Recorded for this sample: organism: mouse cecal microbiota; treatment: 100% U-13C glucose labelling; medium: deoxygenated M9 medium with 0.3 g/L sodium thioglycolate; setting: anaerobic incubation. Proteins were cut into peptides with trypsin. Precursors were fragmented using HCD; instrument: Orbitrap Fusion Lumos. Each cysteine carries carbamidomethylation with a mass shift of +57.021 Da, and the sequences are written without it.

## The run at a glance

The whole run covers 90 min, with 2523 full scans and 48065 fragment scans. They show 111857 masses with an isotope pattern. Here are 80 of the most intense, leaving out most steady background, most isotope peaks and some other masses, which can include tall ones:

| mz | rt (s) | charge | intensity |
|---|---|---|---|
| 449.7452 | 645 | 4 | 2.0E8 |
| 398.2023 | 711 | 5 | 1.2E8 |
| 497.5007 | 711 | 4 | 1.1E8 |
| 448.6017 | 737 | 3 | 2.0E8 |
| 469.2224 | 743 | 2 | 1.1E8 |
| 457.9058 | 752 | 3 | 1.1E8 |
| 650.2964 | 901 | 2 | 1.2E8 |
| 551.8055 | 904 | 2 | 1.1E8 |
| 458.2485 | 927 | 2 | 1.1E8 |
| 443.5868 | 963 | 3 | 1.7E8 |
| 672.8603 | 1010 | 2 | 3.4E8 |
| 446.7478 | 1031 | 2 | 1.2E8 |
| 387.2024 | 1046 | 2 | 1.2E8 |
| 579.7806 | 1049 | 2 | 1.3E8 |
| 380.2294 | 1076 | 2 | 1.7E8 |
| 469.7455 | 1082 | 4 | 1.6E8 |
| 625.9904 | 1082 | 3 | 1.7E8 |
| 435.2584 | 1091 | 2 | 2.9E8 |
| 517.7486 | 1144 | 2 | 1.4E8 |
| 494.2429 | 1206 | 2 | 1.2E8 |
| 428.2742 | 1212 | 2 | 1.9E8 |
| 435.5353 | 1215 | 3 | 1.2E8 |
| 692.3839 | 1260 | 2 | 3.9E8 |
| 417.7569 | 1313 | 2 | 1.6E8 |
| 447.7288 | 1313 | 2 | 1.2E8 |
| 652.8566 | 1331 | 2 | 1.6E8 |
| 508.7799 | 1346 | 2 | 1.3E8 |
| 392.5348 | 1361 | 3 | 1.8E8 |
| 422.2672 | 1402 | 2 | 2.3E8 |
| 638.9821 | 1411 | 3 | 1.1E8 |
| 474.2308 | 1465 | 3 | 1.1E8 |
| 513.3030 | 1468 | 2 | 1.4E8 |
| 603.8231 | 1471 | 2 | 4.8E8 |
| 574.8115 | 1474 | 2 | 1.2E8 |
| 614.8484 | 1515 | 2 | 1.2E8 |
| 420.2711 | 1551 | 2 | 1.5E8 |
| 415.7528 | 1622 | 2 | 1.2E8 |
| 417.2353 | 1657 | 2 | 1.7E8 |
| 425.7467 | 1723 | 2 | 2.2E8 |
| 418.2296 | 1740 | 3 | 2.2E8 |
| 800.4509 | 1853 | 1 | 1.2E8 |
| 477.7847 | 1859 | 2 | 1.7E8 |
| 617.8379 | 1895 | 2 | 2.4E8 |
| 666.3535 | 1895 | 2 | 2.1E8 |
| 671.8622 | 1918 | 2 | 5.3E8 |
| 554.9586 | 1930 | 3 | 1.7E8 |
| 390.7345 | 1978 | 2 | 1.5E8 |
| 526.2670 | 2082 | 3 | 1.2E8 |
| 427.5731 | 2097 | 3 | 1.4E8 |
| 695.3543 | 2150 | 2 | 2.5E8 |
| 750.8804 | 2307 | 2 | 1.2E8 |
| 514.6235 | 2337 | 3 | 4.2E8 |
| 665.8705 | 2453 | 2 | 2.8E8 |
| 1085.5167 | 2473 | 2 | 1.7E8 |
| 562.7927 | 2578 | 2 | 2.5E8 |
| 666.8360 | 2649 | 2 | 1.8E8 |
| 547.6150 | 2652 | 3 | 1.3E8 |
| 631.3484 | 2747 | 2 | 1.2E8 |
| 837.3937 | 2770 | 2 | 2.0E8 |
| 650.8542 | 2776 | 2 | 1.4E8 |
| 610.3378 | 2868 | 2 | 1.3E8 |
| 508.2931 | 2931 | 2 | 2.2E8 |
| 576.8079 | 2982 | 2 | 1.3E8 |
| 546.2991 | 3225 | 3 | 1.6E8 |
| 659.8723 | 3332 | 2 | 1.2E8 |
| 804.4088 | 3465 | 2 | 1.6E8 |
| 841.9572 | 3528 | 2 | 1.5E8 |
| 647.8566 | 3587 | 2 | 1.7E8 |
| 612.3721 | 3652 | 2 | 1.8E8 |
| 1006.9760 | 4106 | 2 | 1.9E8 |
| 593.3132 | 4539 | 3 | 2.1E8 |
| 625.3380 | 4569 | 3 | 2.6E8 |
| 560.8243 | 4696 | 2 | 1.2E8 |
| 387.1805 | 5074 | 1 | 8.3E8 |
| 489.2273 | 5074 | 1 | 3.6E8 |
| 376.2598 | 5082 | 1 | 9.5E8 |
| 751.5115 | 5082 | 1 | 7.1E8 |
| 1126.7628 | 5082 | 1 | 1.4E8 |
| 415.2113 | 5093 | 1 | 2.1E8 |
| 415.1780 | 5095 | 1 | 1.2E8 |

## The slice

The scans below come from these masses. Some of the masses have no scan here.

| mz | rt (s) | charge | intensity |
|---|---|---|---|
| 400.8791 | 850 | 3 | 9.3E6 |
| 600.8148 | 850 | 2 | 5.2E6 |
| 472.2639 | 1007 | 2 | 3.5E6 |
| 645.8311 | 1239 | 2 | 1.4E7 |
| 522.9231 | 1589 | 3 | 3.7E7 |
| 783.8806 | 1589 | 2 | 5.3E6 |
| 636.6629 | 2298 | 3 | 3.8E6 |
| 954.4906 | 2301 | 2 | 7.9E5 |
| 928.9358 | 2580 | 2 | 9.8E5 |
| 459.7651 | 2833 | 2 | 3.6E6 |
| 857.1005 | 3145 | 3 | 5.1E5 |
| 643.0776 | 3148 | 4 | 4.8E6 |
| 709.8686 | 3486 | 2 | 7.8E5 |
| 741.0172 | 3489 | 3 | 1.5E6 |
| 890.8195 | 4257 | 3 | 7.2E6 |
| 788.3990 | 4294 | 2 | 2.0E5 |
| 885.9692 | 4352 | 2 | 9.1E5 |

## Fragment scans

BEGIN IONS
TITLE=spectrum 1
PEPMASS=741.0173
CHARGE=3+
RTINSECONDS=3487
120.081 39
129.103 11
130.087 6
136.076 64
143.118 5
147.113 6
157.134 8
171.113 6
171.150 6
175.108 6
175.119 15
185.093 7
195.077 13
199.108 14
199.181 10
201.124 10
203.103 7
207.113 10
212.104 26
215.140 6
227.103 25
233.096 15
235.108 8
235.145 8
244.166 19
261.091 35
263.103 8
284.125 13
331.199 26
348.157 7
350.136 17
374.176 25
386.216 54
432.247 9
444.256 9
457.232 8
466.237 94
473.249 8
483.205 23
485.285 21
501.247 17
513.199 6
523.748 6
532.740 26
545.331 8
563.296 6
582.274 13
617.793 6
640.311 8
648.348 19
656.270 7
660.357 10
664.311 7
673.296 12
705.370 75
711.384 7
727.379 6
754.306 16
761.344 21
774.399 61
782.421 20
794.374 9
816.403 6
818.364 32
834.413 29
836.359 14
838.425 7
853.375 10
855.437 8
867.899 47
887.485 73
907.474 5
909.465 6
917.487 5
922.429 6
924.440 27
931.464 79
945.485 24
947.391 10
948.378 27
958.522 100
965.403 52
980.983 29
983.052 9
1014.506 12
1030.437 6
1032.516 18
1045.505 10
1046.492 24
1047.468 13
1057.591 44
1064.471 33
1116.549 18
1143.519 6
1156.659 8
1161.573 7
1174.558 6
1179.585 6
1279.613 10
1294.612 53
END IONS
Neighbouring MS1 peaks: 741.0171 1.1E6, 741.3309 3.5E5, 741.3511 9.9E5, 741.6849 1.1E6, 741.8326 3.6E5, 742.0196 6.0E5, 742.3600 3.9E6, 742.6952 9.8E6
Match: MELIVNPSRSEWDSLCER 99%
Ion assignments: y1 at 175.119, a2 at 233.096, b2 at 261.091, b3 at 374.176, y5 at 664.311, y12^2 at 761.344, y13^2 at 818.364, y14^2 at 867.899, y15^2 at 924.440, y16^2 at 980.983, y17^2 at 1045.505

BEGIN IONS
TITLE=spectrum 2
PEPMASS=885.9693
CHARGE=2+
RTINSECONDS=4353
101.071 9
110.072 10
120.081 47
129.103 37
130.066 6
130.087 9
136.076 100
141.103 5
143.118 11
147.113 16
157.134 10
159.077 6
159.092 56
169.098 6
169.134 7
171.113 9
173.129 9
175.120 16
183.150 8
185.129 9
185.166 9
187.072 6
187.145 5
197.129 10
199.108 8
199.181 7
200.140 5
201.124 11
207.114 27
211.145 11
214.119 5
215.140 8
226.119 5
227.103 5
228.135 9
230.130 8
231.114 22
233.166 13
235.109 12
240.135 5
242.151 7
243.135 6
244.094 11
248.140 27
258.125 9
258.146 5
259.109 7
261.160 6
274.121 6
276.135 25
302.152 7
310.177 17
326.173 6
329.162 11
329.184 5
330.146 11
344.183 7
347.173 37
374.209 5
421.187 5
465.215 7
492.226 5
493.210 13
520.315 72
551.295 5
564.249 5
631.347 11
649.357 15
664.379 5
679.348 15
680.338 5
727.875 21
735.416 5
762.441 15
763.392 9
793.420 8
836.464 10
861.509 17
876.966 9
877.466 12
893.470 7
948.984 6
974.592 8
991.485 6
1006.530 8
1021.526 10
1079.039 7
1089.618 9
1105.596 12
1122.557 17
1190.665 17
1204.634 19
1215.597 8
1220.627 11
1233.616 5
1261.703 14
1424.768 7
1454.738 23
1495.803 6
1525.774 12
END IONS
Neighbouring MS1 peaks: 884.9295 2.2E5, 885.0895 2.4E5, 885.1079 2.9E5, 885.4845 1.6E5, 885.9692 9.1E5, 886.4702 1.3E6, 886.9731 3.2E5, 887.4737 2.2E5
Match: QFAYATDIVIEPLYK 99%
Ion assignments: a1 at 101.071, immonium F at 120.081, y1-H2O at 129.103, y1-NH3 at 130.087, immonium Y at 136.076, y1 at 147.113, int PL-CO at 183.150, int EP-CO at 199.108, int AY-CO at 207.114, int PL at 211.145, int IE-CO at 215.140, int EP at 227.103, int AY at 235.109, int IE at 243.135, a2 at 248.140, b2-H2O at 258.125, b2-NH3 at 259.109, b2 at 276.135, y2 at 310.177, b3-H2O at 329.162, b3-NH3 at 330.146, b3 at 347.173, int PLY at 374.209, b4-H2O at 492.226, b4-NH3 at 493.210, y4 at 520.315, b5-NH3 at 564.249, y11^2 at 631.347, y5 at 649.357, y6 at 762.441, y7 at 861.509, precursor-H2O^2 at 876.966, precursor-NH3^2 at 877.466, y8 at 974.592, b9-H2O at 991.485, y9 at 1089.618, y10 at 1190.665, b11-H2O at 1233.616, y11 at 1261.703, y12 at 1424.768, y13 at 1495.803

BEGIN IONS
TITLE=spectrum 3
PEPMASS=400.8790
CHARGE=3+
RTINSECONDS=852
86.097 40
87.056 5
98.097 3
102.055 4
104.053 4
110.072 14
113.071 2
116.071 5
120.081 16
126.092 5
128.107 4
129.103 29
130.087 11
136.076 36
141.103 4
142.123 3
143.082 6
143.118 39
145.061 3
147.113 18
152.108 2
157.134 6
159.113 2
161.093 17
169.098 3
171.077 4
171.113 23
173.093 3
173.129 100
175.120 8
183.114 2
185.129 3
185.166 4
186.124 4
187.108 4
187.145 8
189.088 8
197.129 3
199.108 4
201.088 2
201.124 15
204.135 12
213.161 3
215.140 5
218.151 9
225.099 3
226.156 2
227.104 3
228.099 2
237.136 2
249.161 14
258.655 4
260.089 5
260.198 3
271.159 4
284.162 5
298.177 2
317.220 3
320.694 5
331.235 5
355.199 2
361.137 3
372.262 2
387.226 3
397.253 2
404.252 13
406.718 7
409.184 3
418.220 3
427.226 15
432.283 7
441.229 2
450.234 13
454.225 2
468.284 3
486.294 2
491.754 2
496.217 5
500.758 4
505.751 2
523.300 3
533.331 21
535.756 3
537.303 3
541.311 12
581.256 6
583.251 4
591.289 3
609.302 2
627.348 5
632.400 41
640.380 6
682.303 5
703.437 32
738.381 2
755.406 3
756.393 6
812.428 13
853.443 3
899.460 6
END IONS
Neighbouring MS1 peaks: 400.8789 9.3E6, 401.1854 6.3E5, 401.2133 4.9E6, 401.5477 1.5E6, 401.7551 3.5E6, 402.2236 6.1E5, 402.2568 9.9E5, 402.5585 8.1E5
Match: SLTSGDVHSLGK 99%
Ion assignments: immonium L/I at 86.097, immonium H at 110.072, y1-H2O at 129.103, y1-NH3 at 130.087, y1 at 147.113, y3^2 at 159.113, a2 at 173.129, b2-H2O at 183.114, y2-H2O at 186.124, y2-NH3 at 187.108, b2 at 201.124, y2 at 204.135, int SGD at 260.089, y5^2 at 271.159, b3-H2O at 284.162, y3 at 317.220, y6^2 at 320.694, int TSGD at 361.137, y4-NH3 at 387.226, y4 at 404.252, y8^2 at 406.718, int GDVH at 409.184, y9-H2O^2 at 441.229, y9^2 at 450.234, y10-H2O^2 at 491.754, y10^2 at 500.758, y5-H2O at 523.300, y5 at 541.311, y6 at 640.380, y7-NH3 at 738.381, y7 at 755.406, y8 at 812.428, y9 at 899.460

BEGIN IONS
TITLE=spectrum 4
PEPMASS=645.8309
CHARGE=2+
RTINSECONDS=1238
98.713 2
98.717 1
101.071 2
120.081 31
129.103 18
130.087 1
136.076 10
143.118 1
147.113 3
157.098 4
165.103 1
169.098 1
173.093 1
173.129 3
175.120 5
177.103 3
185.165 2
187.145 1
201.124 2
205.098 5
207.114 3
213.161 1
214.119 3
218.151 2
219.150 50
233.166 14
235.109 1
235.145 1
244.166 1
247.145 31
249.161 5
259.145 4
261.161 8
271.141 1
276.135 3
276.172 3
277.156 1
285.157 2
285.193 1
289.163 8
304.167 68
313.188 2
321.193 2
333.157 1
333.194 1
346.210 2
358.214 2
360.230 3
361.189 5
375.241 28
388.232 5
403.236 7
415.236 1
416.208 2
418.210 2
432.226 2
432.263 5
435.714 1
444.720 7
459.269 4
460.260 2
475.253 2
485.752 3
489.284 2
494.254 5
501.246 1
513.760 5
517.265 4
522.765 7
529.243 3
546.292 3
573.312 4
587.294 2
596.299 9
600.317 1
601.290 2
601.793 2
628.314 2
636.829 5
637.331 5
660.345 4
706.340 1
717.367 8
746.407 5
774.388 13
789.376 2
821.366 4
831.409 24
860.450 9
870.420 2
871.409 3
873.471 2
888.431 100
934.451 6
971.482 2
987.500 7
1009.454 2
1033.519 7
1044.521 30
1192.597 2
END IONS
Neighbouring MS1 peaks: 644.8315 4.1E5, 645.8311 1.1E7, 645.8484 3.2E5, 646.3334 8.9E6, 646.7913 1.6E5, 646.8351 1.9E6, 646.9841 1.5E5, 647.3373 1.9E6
Match: VFGVGGGGSNAVNR 99%
Ion assignments: immonium F at 120.081, int GV-CO at 129.103, int GV at 157.098, y1 at 175.120, int FG-CO at 177.103, int FG at 205.098, int VN at 214.119, a2 at 219.150, b2 at 247.145, int GVGG at 271.141, a3 at 276.172, int NAV at 285.157, y2 at 289.163, b3 at 304.167, int FGVG at 361.189, a4 at 375.241, y3 at 388.232, b4 at 403.236, y9^2 at 416.208, a5 at 432.263, y10-H2O^2 at 435.714, y10^2 at 444.720, y4 at 459.269, b5 at 460.260, y11^2 at 494.254, y12-H2O^2 at 513.760, y12^2 at 522.765, y5 at 573.312, y13-H2O^2 at 587.294, y13^2 at 596.299, precursor-H2O^2 at 636.829, precursor-H2O^2+i at 637.331, y6 at 660.345, y7 at 717.367, y8 at 774.388, y9 at 831.409, y10-H2O at 870.420, y10-NH3 at 871.409, y10 at 888.431, y11 at 987.500, y12 at 1044.521

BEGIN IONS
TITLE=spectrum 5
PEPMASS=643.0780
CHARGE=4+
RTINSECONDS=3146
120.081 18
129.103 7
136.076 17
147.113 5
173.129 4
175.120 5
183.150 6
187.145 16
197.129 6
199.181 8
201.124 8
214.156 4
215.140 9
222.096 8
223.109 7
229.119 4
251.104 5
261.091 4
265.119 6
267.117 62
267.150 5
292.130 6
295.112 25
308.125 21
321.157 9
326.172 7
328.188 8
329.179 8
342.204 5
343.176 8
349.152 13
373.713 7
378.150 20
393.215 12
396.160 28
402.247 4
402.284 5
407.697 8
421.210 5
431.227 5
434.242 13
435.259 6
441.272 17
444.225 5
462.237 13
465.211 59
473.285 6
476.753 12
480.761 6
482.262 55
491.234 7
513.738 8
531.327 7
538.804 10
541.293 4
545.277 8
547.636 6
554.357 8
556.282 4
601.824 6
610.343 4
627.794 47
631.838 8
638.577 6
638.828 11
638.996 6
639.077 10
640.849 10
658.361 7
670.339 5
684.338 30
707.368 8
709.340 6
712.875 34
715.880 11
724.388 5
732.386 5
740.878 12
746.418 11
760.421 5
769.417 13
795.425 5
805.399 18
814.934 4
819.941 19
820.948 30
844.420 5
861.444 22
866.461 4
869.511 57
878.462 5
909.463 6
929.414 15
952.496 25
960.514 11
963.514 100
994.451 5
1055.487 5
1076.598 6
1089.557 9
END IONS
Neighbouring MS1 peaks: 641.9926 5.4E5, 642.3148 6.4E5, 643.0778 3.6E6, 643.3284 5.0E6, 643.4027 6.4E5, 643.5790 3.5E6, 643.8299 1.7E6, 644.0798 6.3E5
Match: YRLDHEDPIDILEVDNTEVRK 99%
Ion assignments: y1-H2O at 129.103, immonium Y at 136.076, y1 at 147.113, b5^3 at 229.119, int DPI at 326.172, int IDI at 342.204, b5^2 at 343.176, y6^2 at 373.713, y3 at 402.284, b6^2 at 407.697, y7^2 at 431.227, b7^2 at 465.211, y8^2 at 480.761, b8^2 at 513.738, y4 at 531.327, y9^2 at 545.277, y14^3 at 547.636, y10^2 at 601.824, b10^2 at 627.794, precursor-H2O^4 at 638.577, precursor-NH3^4 at 638.828, precursor-NH3^4+i at 639.077, y11^2 at 658.361, b11^2 at 684.338, y12-NH3^2 at 707.368, y12^2 at 715.880, b12^2 at 740.878, y6 at 746.418, b13^2 at 805.399, y14^2 at 820.948, y7-NH3 at 844.420, y7 at 861.444, y15^2 at 878.462, b7 at 929.414, y8 at 960.514, y9 at 1089.557

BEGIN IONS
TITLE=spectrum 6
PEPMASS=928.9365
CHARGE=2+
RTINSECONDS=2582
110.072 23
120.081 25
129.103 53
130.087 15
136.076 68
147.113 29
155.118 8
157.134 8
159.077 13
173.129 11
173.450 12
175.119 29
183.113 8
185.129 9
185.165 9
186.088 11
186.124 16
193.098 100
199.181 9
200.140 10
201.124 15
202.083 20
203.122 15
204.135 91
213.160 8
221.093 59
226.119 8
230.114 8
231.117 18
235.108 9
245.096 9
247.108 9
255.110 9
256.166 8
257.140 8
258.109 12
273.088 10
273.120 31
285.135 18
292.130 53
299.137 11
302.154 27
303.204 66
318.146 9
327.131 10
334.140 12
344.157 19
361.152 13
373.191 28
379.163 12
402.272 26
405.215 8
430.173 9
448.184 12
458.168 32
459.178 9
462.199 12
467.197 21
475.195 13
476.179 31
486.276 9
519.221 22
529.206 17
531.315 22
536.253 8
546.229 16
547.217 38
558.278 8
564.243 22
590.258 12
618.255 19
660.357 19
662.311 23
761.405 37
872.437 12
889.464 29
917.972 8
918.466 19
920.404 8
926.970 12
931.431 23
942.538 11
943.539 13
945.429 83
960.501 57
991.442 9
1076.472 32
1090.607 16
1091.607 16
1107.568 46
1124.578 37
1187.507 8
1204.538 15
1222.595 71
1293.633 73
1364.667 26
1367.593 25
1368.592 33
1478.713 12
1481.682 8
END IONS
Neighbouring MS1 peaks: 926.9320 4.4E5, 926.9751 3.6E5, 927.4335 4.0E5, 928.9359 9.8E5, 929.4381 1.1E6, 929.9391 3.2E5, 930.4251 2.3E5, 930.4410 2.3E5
Match: unassigned

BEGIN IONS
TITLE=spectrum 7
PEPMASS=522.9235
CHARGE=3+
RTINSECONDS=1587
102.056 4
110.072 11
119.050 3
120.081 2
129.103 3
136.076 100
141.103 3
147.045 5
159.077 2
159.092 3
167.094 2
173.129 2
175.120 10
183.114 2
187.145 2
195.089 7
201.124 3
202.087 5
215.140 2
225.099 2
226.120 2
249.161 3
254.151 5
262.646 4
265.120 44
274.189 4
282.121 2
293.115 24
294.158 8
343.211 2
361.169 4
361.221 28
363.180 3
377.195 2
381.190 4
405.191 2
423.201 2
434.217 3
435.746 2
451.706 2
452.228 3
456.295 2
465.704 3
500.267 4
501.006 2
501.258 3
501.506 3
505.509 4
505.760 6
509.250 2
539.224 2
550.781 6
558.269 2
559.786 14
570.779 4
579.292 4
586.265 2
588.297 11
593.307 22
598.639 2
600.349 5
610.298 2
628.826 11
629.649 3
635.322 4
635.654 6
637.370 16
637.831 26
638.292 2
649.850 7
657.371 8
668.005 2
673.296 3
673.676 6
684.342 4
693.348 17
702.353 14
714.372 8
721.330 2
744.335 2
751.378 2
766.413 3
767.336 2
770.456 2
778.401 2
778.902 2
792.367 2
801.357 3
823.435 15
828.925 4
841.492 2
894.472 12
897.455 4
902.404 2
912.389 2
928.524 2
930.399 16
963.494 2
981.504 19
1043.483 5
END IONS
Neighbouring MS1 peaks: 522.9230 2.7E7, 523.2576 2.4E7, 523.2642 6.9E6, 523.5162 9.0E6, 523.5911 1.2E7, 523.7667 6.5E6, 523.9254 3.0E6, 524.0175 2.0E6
Match: YEVGHSAGELYSVR 99%
Ion assignments: immonium E at 102.056, immonium H at 110.072, immonium Y at 136.076, int SA at 159.077, int GH-CO at 167.094, y1 at 175.120, int GH at 195.089, int HS at 225.099, y4^2 at 262.646, a2 at 265.120, y2 at 274.189, int GHS at 282.121, b2 at 293.115, int VGH at 294.158, y3-H2O at 343.211, y3 at 361.221, int VGHS at 381.190, int EVGH at 423.201, b9^2 at 465.704, y10-H2O^2 at 550.781, a5 at 558.269, y10^2 at 559.786, y11-H2O^2 at 579.292, b5 at 586.265, y11^2 at 588.297, y12-H2O^2 at 628.826, y5 at 637.370, y12^2 at 637.831, b12-H2O^2 at 638.292, b6 at 673.296, y13-H2O^2 at 693.348, y13^2 at 702.353, b7 at 744.335, y6 at 766.413, b8 at 801.357, y7 at 823.435, y8 at 894.472, a9 at 902.404, b9-H2O at 912.389, b9 at 930.399, y9-H2O at 963.494, y9 at 981.504, b10 at 1043.483

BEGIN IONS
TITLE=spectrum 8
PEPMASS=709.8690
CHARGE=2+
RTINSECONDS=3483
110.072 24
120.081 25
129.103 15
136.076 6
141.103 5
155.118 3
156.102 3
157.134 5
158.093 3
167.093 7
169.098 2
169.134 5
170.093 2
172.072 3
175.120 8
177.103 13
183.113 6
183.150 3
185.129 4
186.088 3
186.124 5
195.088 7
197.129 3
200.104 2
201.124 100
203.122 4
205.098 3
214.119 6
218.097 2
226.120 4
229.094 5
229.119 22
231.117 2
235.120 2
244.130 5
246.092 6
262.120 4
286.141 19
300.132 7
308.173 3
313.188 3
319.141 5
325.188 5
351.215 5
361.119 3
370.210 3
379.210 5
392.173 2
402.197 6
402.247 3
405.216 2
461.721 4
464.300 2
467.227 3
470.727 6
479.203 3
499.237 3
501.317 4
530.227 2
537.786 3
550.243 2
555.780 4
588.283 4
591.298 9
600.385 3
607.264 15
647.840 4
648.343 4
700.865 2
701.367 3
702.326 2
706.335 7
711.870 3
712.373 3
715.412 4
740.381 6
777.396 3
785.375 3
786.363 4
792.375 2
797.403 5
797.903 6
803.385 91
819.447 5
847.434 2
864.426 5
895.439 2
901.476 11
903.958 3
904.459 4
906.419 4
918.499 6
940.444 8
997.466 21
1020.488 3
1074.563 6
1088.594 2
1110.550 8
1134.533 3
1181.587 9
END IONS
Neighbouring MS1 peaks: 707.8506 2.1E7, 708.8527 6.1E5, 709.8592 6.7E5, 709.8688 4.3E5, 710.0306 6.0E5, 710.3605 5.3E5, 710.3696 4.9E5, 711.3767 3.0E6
Match: no reliable match

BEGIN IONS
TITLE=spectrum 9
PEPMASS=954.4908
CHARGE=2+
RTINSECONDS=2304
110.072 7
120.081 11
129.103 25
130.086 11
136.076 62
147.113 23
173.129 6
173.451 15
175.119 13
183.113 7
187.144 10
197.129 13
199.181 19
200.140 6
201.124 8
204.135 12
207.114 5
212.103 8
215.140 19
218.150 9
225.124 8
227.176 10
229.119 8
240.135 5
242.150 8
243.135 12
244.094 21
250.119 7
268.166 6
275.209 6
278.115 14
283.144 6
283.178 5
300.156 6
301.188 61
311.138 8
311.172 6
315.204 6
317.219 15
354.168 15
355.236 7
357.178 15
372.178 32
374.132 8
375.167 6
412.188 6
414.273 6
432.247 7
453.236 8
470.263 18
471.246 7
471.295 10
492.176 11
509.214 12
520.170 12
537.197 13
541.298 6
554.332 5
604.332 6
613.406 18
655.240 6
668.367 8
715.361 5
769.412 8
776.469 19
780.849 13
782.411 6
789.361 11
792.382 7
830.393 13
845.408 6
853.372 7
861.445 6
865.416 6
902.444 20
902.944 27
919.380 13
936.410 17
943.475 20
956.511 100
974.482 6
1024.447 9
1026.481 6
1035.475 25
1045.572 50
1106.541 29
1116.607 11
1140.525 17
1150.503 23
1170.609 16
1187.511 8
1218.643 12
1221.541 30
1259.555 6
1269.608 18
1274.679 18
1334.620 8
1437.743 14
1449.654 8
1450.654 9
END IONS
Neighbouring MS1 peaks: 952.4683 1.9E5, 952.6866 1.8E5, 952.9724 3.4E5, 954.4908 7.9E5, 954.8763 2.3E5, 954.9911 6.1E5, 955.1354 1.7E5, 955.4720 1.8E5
Match: ELEVYGTAPGDYPLQKK 99%
Ion assignments: y1-H2O at 129.103, y1-NH3 at 130.086, immonium Y at 136.076, y1 at 147.113, a2 at 215.140, b2-H2O at 225.124, b2 at 243.135, y2 at 275.209, b3-H2O at 354.168, b3 at 372.178, b4-H2O at 453.236, b4 at 471.246, y5 at 613.406, y6 at 776.469, b7 at 792.382, b8-H2O at 845.408, y9 at 1045.572, y10 at 1116.607, y12 at 1274.679, y13 at 1437.743

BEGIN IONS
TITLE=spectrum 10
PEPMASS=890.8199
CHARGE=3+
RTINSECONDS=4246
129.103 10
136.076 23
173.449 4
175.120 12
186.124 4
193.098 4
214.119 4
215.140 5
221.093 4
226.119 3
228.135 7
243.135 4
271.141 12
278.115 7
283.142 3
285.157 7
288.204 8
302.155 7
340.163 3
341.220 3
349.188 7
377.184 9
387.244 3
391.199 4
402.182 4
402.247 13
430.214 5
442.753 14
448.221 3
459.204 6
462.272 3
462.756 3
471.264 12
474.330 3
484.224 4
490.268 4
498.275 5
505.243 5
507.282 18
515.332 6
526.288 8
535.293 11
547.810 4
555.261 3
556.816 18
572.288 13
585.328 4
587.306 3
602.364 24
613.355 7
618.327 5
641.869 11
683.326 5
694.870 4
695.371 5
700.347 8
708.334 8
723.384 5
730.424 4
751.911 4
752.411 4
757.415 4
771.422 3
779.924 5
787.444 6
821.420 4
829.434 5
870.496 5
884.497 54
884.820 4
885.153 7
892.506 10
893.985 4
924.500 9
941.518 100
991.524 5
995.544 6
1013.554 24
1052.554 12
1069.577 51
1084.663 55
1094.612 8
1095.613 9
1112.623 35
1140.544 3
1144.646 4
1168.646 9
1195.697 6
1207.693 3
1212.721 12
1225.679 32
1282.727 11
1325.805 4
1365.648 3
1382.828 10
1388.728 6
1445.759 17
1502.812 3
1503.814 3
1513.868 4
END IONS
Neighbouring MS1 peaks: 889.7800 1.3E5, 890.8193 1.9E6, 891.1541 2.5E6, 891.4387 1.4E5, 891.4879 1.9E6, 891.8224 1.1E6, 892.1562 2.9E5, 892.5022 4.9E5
Match: EILKDETIAVIGYGVQGPGQSLNLR 99%
Ion assignments: immonium Y at 136.076, y1 at 175.120, int GY-CO at 193.098, a2 at 215.140, int GY at 221.093, int VQ at 228.135, b2 at 243.135, int GYG at 278.115, int QGP at 283.142, int GVQ at 285.157, y2 at 288.204, int QGPG at 340.163, int LNL at 341.220, int GYGV at 377.184, int IGYG at 391.199, y3 at 402.247, y8^2 at 442.753, int YGVQ at 448.221, b8-H2O^2 at 462.756, y9^2 at 471.264, b9-H2O^2 at 498.275, b9^2 at 507.282, y4 at 515.332, y10-H2O^2 at 526.288, y10^2 at 535.293, b10-H2O^2 at 547.810, b10^2 at 556.816, y5 at 602.364, b11^2 at 613.355, b12^2 at 641.869, y13^2 at 694.870, y13^2+i at 695.371, y6 at 730.424, b14^2 at 751.911, b14^2+i at 752.411, y15^2 at 779.924, y7 at 787.444, b7 at 829.434, y8 at 884.497, precursor-H2O^3 at 884.820, precursor-NH3^3 at 885.153, b17^2 at 893.985, b8-H2O at 924.500, y9 at 941.518, b9-H2O at 995.544, b9 at 1013.554, y10-NH3 at 1052.554, y10 at 1069.577, b10-H2O at 1094.612, b10-H2O+i at 1095.613, b10 at 1112.623, y11 at 1168.646, b11-H2O at 1207.693, y12 at 1225.679, b12 at 1282.727, y13 at 1388.728, y14 at 1445.759, b14 at 1502.812, b14+i at 1503.814

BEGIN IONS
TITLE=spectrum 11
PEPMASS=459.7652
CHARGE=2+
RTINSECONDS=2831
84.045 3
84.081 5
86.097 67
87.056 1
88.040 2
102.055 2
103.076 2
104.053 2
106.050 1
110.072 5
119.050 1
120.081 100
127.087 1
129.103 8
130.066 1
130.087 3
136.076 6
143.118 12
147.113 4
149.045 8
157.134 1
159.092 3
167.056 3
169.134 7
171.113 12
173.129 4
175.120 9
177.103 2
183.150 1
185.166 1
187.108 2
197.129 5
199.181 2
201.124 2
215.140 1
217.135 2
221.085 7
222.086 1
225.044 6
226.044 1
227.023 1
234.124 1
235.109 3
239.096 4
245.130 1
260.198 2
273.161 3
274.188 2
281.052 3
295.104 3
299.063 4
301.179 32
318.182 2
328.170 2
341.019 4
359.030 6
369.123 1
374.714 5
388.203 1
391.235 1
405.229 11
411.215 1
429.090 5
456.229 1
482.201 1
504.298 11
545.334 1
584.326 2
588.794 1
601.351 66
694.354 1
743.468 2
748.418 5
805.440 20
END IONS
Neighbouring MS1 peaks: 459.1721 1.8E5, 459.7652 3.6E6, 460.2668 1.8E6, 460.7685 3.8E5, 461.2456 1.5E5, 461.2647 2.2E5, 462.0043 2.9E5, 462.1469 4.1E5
Match: IGFPVMVR 99%
Ion assignments: immonium L/I at 86.097, immonium M at 104.053, immonium F at 120.081, a2 at 143.118, int PV-CO at 169.134, b2 at 171.113, y1 at 175.120, int PV at 197.129, int FP-CO at 217.135, int FP at 245.130, y2 at 274.188, y5^2 at 301.179, b3 at 318.182, int PVM at 328.170, y6^2 at 374.714, y3-NH3 at 388.203, y3 at 405.229, y4 at 504.298, y5-NH3 at 584.326, y5 at 601.351, y6 at 748.418, y7 at 805.440

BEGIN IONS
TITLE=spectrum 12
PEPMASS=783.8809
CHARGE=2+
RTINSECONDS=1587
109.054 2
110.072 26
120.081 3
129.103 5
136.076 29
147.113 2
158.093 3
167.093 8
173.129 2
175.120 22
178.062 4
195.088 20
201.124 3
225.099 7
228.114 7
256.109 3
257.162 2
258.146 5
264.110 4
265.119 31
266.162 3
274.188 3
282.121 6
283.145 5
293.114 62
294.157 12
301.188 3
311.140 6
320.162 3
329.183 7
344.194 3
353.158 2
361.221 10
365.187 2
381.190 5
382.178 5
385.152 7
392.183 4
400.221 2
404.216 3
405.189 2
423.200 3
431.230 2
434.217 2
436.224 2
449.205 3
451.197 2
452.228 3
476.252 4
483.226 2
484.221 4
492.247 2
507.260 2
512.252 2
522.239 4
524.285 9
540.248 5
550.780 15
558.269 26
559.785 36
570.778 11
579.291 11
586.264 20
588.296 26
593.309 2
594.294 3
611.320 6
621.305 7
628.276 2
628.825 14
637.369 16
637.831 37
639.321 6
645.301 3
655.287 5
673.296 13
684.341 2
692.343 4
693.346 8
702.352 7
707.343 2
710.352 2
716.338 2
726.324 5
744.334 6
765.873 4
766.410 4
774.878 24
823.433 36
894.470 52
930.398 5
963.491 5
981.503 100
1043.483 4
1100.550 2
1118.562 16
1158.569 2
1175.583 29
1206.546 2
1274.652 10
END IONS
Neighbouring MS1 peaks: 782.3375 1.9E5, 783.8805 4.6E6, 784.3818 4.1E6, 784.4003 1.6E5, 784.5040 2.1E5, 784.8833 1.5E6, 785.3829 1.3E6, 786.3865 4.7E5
The same neutral mass as scan 7, at another charge and at about the same time. Shared peaks include that scan's y6, y7, y8, y9, y10^2, y11^2, y12^2 and y13^2.
Match: YEVGHSAGELYSVR 99%
Ion assignments: immonium H at 110.072, immonium Y at 136.076, y1-NH3 at 158.093, int GH-CO at 167.093, y1 at 175.120, int GH at 195.088, int HS at 225.099, y2-NH3 at 257.162, int GHS-H2O at 264.110, a2 at 265.119, y2 at 274.188, int GHS at 282.121, b2 at 293.114, int VGH at 294.157, y3-NH3 at 344.194, int GHSA at 353.158, y3 at 361.221, int VGHS at 381.190, b3 at 392.183, int EVGH at 423.200, b4 at 449.205, y4-NH3 at 507.260, y4 at 524.285, y10-H2O^2 at 550.780, a5 at 558.269, y10^2 at 559.785, y11-H2O^2 at 579.291, b5 at 586.264, y11^2 at 588.296, y12-H2O^2 at 628.825, y5 at 637.369, y12^2 at 637.831, a6 at 645.301, b6-H2O at 655.287, b6 at 673.296, y13-H2O^2 at 693.346, y13^2 at 702.352, a7 at 716.338, b7-H2O at 726.324, b7 at 744.334, y6 at 766.410, precursor-H2O^2 at 774.878, y7 at 823.433, y8 at 894.470, b9 at 930.398, y9-H2O at 963.491, y9 at 981.503, b10 at 1043.483, y10-H2O at 1100.550, y10 at 1118.562, y11 at 1175.583, b11 at 1206.546, y12 at 1274.652

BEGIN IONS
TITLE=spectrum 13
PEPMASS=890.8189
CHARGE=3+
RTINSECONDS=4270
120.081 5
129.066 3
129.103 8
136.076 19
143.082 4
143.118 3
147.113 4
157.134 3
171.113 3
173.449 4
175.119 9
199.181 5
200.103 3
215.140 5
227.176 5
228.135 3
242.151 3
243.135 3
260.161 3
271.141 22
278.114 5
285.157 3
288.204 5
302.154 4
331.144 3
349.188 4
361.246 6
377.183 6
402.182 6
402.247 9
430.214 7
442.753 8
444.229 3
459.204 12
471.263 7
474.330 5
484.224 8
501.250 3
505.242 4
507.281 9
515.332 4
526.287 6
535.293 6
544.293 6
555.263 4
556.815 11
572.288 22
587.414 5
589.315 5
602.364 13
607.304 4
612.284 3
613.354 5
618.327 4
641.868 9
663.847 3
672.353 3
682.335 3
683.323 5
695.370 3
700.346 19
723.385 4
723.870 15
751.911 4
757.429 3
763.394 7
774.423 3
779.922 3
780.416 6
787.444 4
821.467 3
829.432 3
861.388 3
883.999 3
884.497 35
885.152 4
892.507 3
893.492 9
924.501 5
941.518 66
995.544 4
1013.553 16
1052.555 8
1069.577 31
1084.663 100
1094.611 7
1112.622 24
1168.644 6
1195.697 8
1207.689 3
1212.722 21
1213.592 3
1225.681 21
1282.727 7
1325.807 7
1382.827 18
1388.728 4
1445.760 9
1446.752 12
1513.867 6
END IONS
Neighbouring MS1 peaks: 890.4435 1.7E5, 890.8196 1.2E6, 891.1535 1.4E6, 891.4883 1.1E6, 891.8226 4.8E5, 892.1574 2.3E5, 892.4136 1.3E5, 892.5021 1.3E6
Same precursor as scan 10 and at about the same time. Shared peaks include that scan's y9, y9^2, y10, y10^2, y11, y13, y14 and y15^2.
Match: EILKDETIAVIGYGVQGPGQSLNLR 99%
Ion assignments: immonium Y at 136.076, int AV-CO at 143.118, int AV at 171.113, y1 at 175.119, int IL-CO at 199.181, a2 at 215.140, int IL at 227.176, int VQ at 228.135, b2 at 243.135, int GYG at 278.114, int GVQ at 285.157, y2 at 288.204, int GYGV at 377.183, y3 at 402.247, y8^2 at 442.753, y9^2 at 471.263, b9^2 at 507.281, y4 at 515.332, y10-H2O^2 at 526.287, y10^2 at 535.293, b10^2 at 556.815, y5 at 602.364, b11^2 at 613.354, b12^2 at 641.868, b14^2 at 751.911, y15^2 at 779.922, y7 at 787.444, b7 at 829.432, y8 at 884.497, precursor-NH3^3 at 885.152, b8-H2O at 924.501, y9 at 941.518, b9-H2O at 995.544, b9 at 1013.553, y10-NH3 at 1052.555, y10 at 1069.577, b10-H2O at 1094.611, b10 at 1112.622, y11 at 1168.644, b11-H2O at 1207.689, b12 at 1282.727, y13 at 1388.728, y14 at 1445.760, y14+i at 1446.752

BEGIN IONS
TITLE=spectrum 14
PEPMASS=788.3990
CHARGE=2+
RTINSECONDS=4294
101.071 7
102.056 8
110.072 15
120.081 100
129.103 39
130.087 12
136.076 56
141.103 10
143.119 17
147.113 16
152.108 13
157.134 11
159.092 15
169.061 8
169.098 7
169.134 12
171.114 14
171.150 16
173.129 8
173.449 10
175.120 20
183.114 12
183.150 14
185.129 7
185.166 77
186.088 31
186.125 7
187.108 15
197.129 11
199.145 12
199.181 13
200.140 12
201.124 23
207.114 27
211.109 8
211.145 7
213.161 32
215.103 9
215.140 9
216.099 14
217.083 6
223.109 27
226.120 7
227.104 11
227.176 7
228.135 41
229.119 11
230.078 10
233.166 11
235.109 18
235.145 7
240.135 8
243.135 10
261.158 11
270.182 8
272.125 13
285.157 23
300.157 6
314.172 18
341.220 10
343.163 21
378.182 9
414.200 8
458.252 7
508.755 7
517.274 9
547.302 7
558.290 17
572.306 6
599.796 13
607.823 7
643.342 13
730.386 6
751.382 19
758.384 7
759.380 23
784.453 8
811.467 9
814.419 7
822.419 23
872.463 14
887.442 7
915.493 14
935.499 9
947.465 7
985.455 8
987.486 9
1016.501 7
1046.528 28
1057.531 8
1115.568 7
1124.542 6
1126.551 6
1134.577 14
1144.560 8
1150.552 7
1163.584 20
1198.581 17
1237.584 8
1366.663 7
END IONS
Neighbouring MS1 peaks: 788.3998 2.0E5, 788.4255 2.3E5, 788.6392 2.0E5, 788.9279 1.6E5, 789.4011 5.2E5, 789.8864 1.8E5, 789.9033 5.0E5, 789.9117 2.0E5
Match: no reliable match
Part of the spectrum fits: VVDVDLIAPYICAK (2+, m/z 788.43): y1 at 147.113, b2 at 199.145, b3 at 314.172, y3 at 378.182, y6 at 751.382, y7 at 822.419, y8 at 935.499

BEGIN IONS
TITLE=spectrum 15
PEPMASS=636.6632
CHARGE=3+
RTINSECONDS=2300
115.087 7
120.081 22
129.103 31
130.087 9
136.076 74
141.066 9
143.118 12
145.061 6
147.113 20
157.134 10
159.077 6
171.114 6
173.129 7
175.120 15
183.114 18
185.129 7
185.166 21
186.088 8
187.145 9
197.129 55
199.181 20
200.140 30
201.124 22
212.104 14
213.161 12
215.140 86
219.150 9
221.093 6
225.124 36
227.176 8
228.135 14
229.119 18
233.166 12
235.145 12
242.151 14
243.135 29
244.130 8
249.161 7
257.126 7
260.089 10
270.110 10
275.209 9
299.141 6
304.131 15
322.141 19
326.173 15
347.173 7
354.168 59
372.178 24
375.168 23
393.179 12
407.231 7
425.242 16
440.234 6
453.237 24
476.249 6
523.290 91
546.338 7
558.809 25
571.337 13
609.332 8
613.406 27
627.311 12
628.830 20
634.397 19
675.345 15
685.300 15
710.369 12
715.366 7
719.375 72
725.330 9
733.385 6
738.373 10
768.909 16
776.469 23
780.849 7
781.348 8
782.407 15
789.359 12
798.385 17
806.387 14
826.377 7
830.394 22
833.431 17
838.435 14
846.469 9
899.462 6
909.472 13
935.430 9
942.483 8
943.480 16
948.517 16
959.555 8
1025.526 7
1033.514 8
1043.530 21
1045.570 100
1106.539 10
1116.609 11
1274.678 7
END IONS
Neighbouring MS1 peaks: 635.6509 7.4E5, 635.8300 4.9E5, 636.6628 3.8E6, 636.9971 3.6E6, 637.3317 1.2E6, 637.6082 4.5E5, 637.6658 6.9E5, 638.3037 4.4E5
The same neutral mass as scan 9, in a different charge state and at about the same time. The peaks in common include scan 9's b3, y1, y2, y5, y6, y9, y10 and y12.
Match: ELEVYGTAPGDYPLQKK 99%
Ion assignments: y1-H2O at 129.103, y1-NH3 at 130.087, immonium Y at 136.076, int GT-H2O at 141.066, y1 at 147.113, int GT at 159.077, int EV-CO at 201.124, a2 at 215.140, int YG at 221.093, b2-H2O at 225.124, int EV at 229.119, int LQ at 242.151, b2 at 243.135, int PGD at 270.110, y2 at 275.209, int YGT-H2O at 304.131, int YGT at 322.141, b3-H2O at 354.168, b3 at 372.178, int YGTA at 393.179, b4-H2O at 453.237, y9^2 at 523.290, y10^2 at 558.809, y11^2 at 609.332, y5 at 613.406, y13-H2O^2 at 710.369, y13^2 at 719.375, y14^2 at 768.909, y6 at 776.469, y15^2 at 833.431, y8 at 948.517, y9 at 1045.570, y10 at 1116.609, y12 at 1274.678

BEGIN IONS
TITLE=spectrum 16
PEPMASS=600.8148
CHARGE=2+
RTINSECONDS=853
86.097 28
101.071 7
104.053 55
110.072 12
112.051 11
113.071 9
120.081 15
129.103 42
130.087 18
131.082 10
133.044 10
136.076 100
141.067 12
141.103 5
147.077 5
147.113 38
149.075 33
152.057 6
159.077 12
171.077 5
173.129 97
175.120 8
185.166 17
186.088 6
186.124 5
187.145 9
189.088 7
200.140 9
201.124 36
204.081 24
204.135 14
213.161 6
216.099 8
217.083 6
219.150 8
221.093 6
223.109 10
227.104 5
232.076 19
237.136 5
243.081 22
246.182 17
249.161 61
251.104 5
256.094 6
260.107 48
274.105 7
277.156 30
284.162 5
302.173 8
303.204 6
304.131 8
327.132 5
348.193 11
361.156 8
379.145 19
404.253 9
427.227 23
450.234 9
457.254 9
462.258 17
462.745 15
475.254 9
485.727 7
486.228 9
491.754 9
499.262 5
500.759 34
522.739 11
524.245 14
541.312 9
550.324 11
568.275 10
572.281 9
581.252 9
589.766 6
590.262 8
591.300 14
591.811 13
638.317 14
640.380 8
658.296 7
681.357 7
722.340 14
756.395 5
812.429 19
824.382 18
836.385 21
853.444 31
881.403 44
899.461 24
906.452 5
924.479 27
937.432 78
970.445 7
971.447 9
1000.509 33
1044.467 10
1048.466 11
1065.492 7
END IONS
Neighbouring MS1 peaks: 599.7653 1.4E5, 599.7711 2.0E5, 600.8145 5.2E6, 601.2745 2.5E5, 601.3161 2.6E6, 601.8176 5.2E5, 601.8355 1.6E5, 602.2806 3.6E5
The same neutral mass as scan 3, at another charge and at about the same time. Recurring here: scan 3's y2, y4, y5, y6, y8, y9, y9^2 and y10^2.
Match: SLTSGDVHSLGK 99%
Ion assignments: immonium L/I at 86.097, immonium H at 110.072, y1-H2O at 129.103, y1-NH3 at 130.087, y1 at 147.113, a2 at 173.129, y2-H2O at 186.124, b2 at 201.124, y2 at 204.135, b3-H2O at 284.162, b3 at 302.173, y4 at 404.253, y9^2 at 450.234, y10-H2O^2 at 491.754, y10^2 at 500.759, y5 at 541.312, precursor-H2O^2 at 591.811, y6 at 640.380, y8 at 812.429, y9 at 899.461, y10 at 1000.509

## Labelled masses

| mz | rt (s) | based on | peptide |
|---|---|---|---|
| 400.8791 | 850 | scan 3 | SLTSGDVHSLGK |
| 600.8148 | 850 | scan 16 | SLTSGDVHSLGK |
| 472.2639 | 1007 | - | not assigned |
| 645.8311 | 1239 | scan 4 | VFGVGGGGSNAVNR |
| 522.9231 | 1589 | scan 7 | YEVGHSAGELYSVR |
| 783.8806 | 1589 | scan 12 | YEVGHSAGELYSVR |
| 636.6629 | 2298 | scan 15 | ELEVYGTAPGDYPLQKK |
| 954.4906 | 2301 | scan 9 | ELEVYGTAPGDYPLQKK |
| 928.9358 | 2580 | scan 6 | not assigned |
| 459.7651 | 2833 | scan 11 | IGFPVMVR |
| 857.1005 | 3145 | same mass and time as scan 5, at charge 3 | YRLDHEDPIDILEVDNTEVRK |
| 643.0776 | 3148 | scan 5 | YRLDHEDPIDILEVDNTEVRK |
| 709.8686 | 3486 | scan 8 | not assigned |
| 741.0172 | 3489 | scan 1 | MELIVNPSRSEWDSLCER |
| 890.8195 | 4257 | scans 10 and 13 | EILKDETIAVIGYGVQGPGQSLNLR |
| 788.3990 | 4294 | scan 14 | not assigned |
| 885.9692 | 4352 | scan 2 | QFAYATDIVIEPLYK |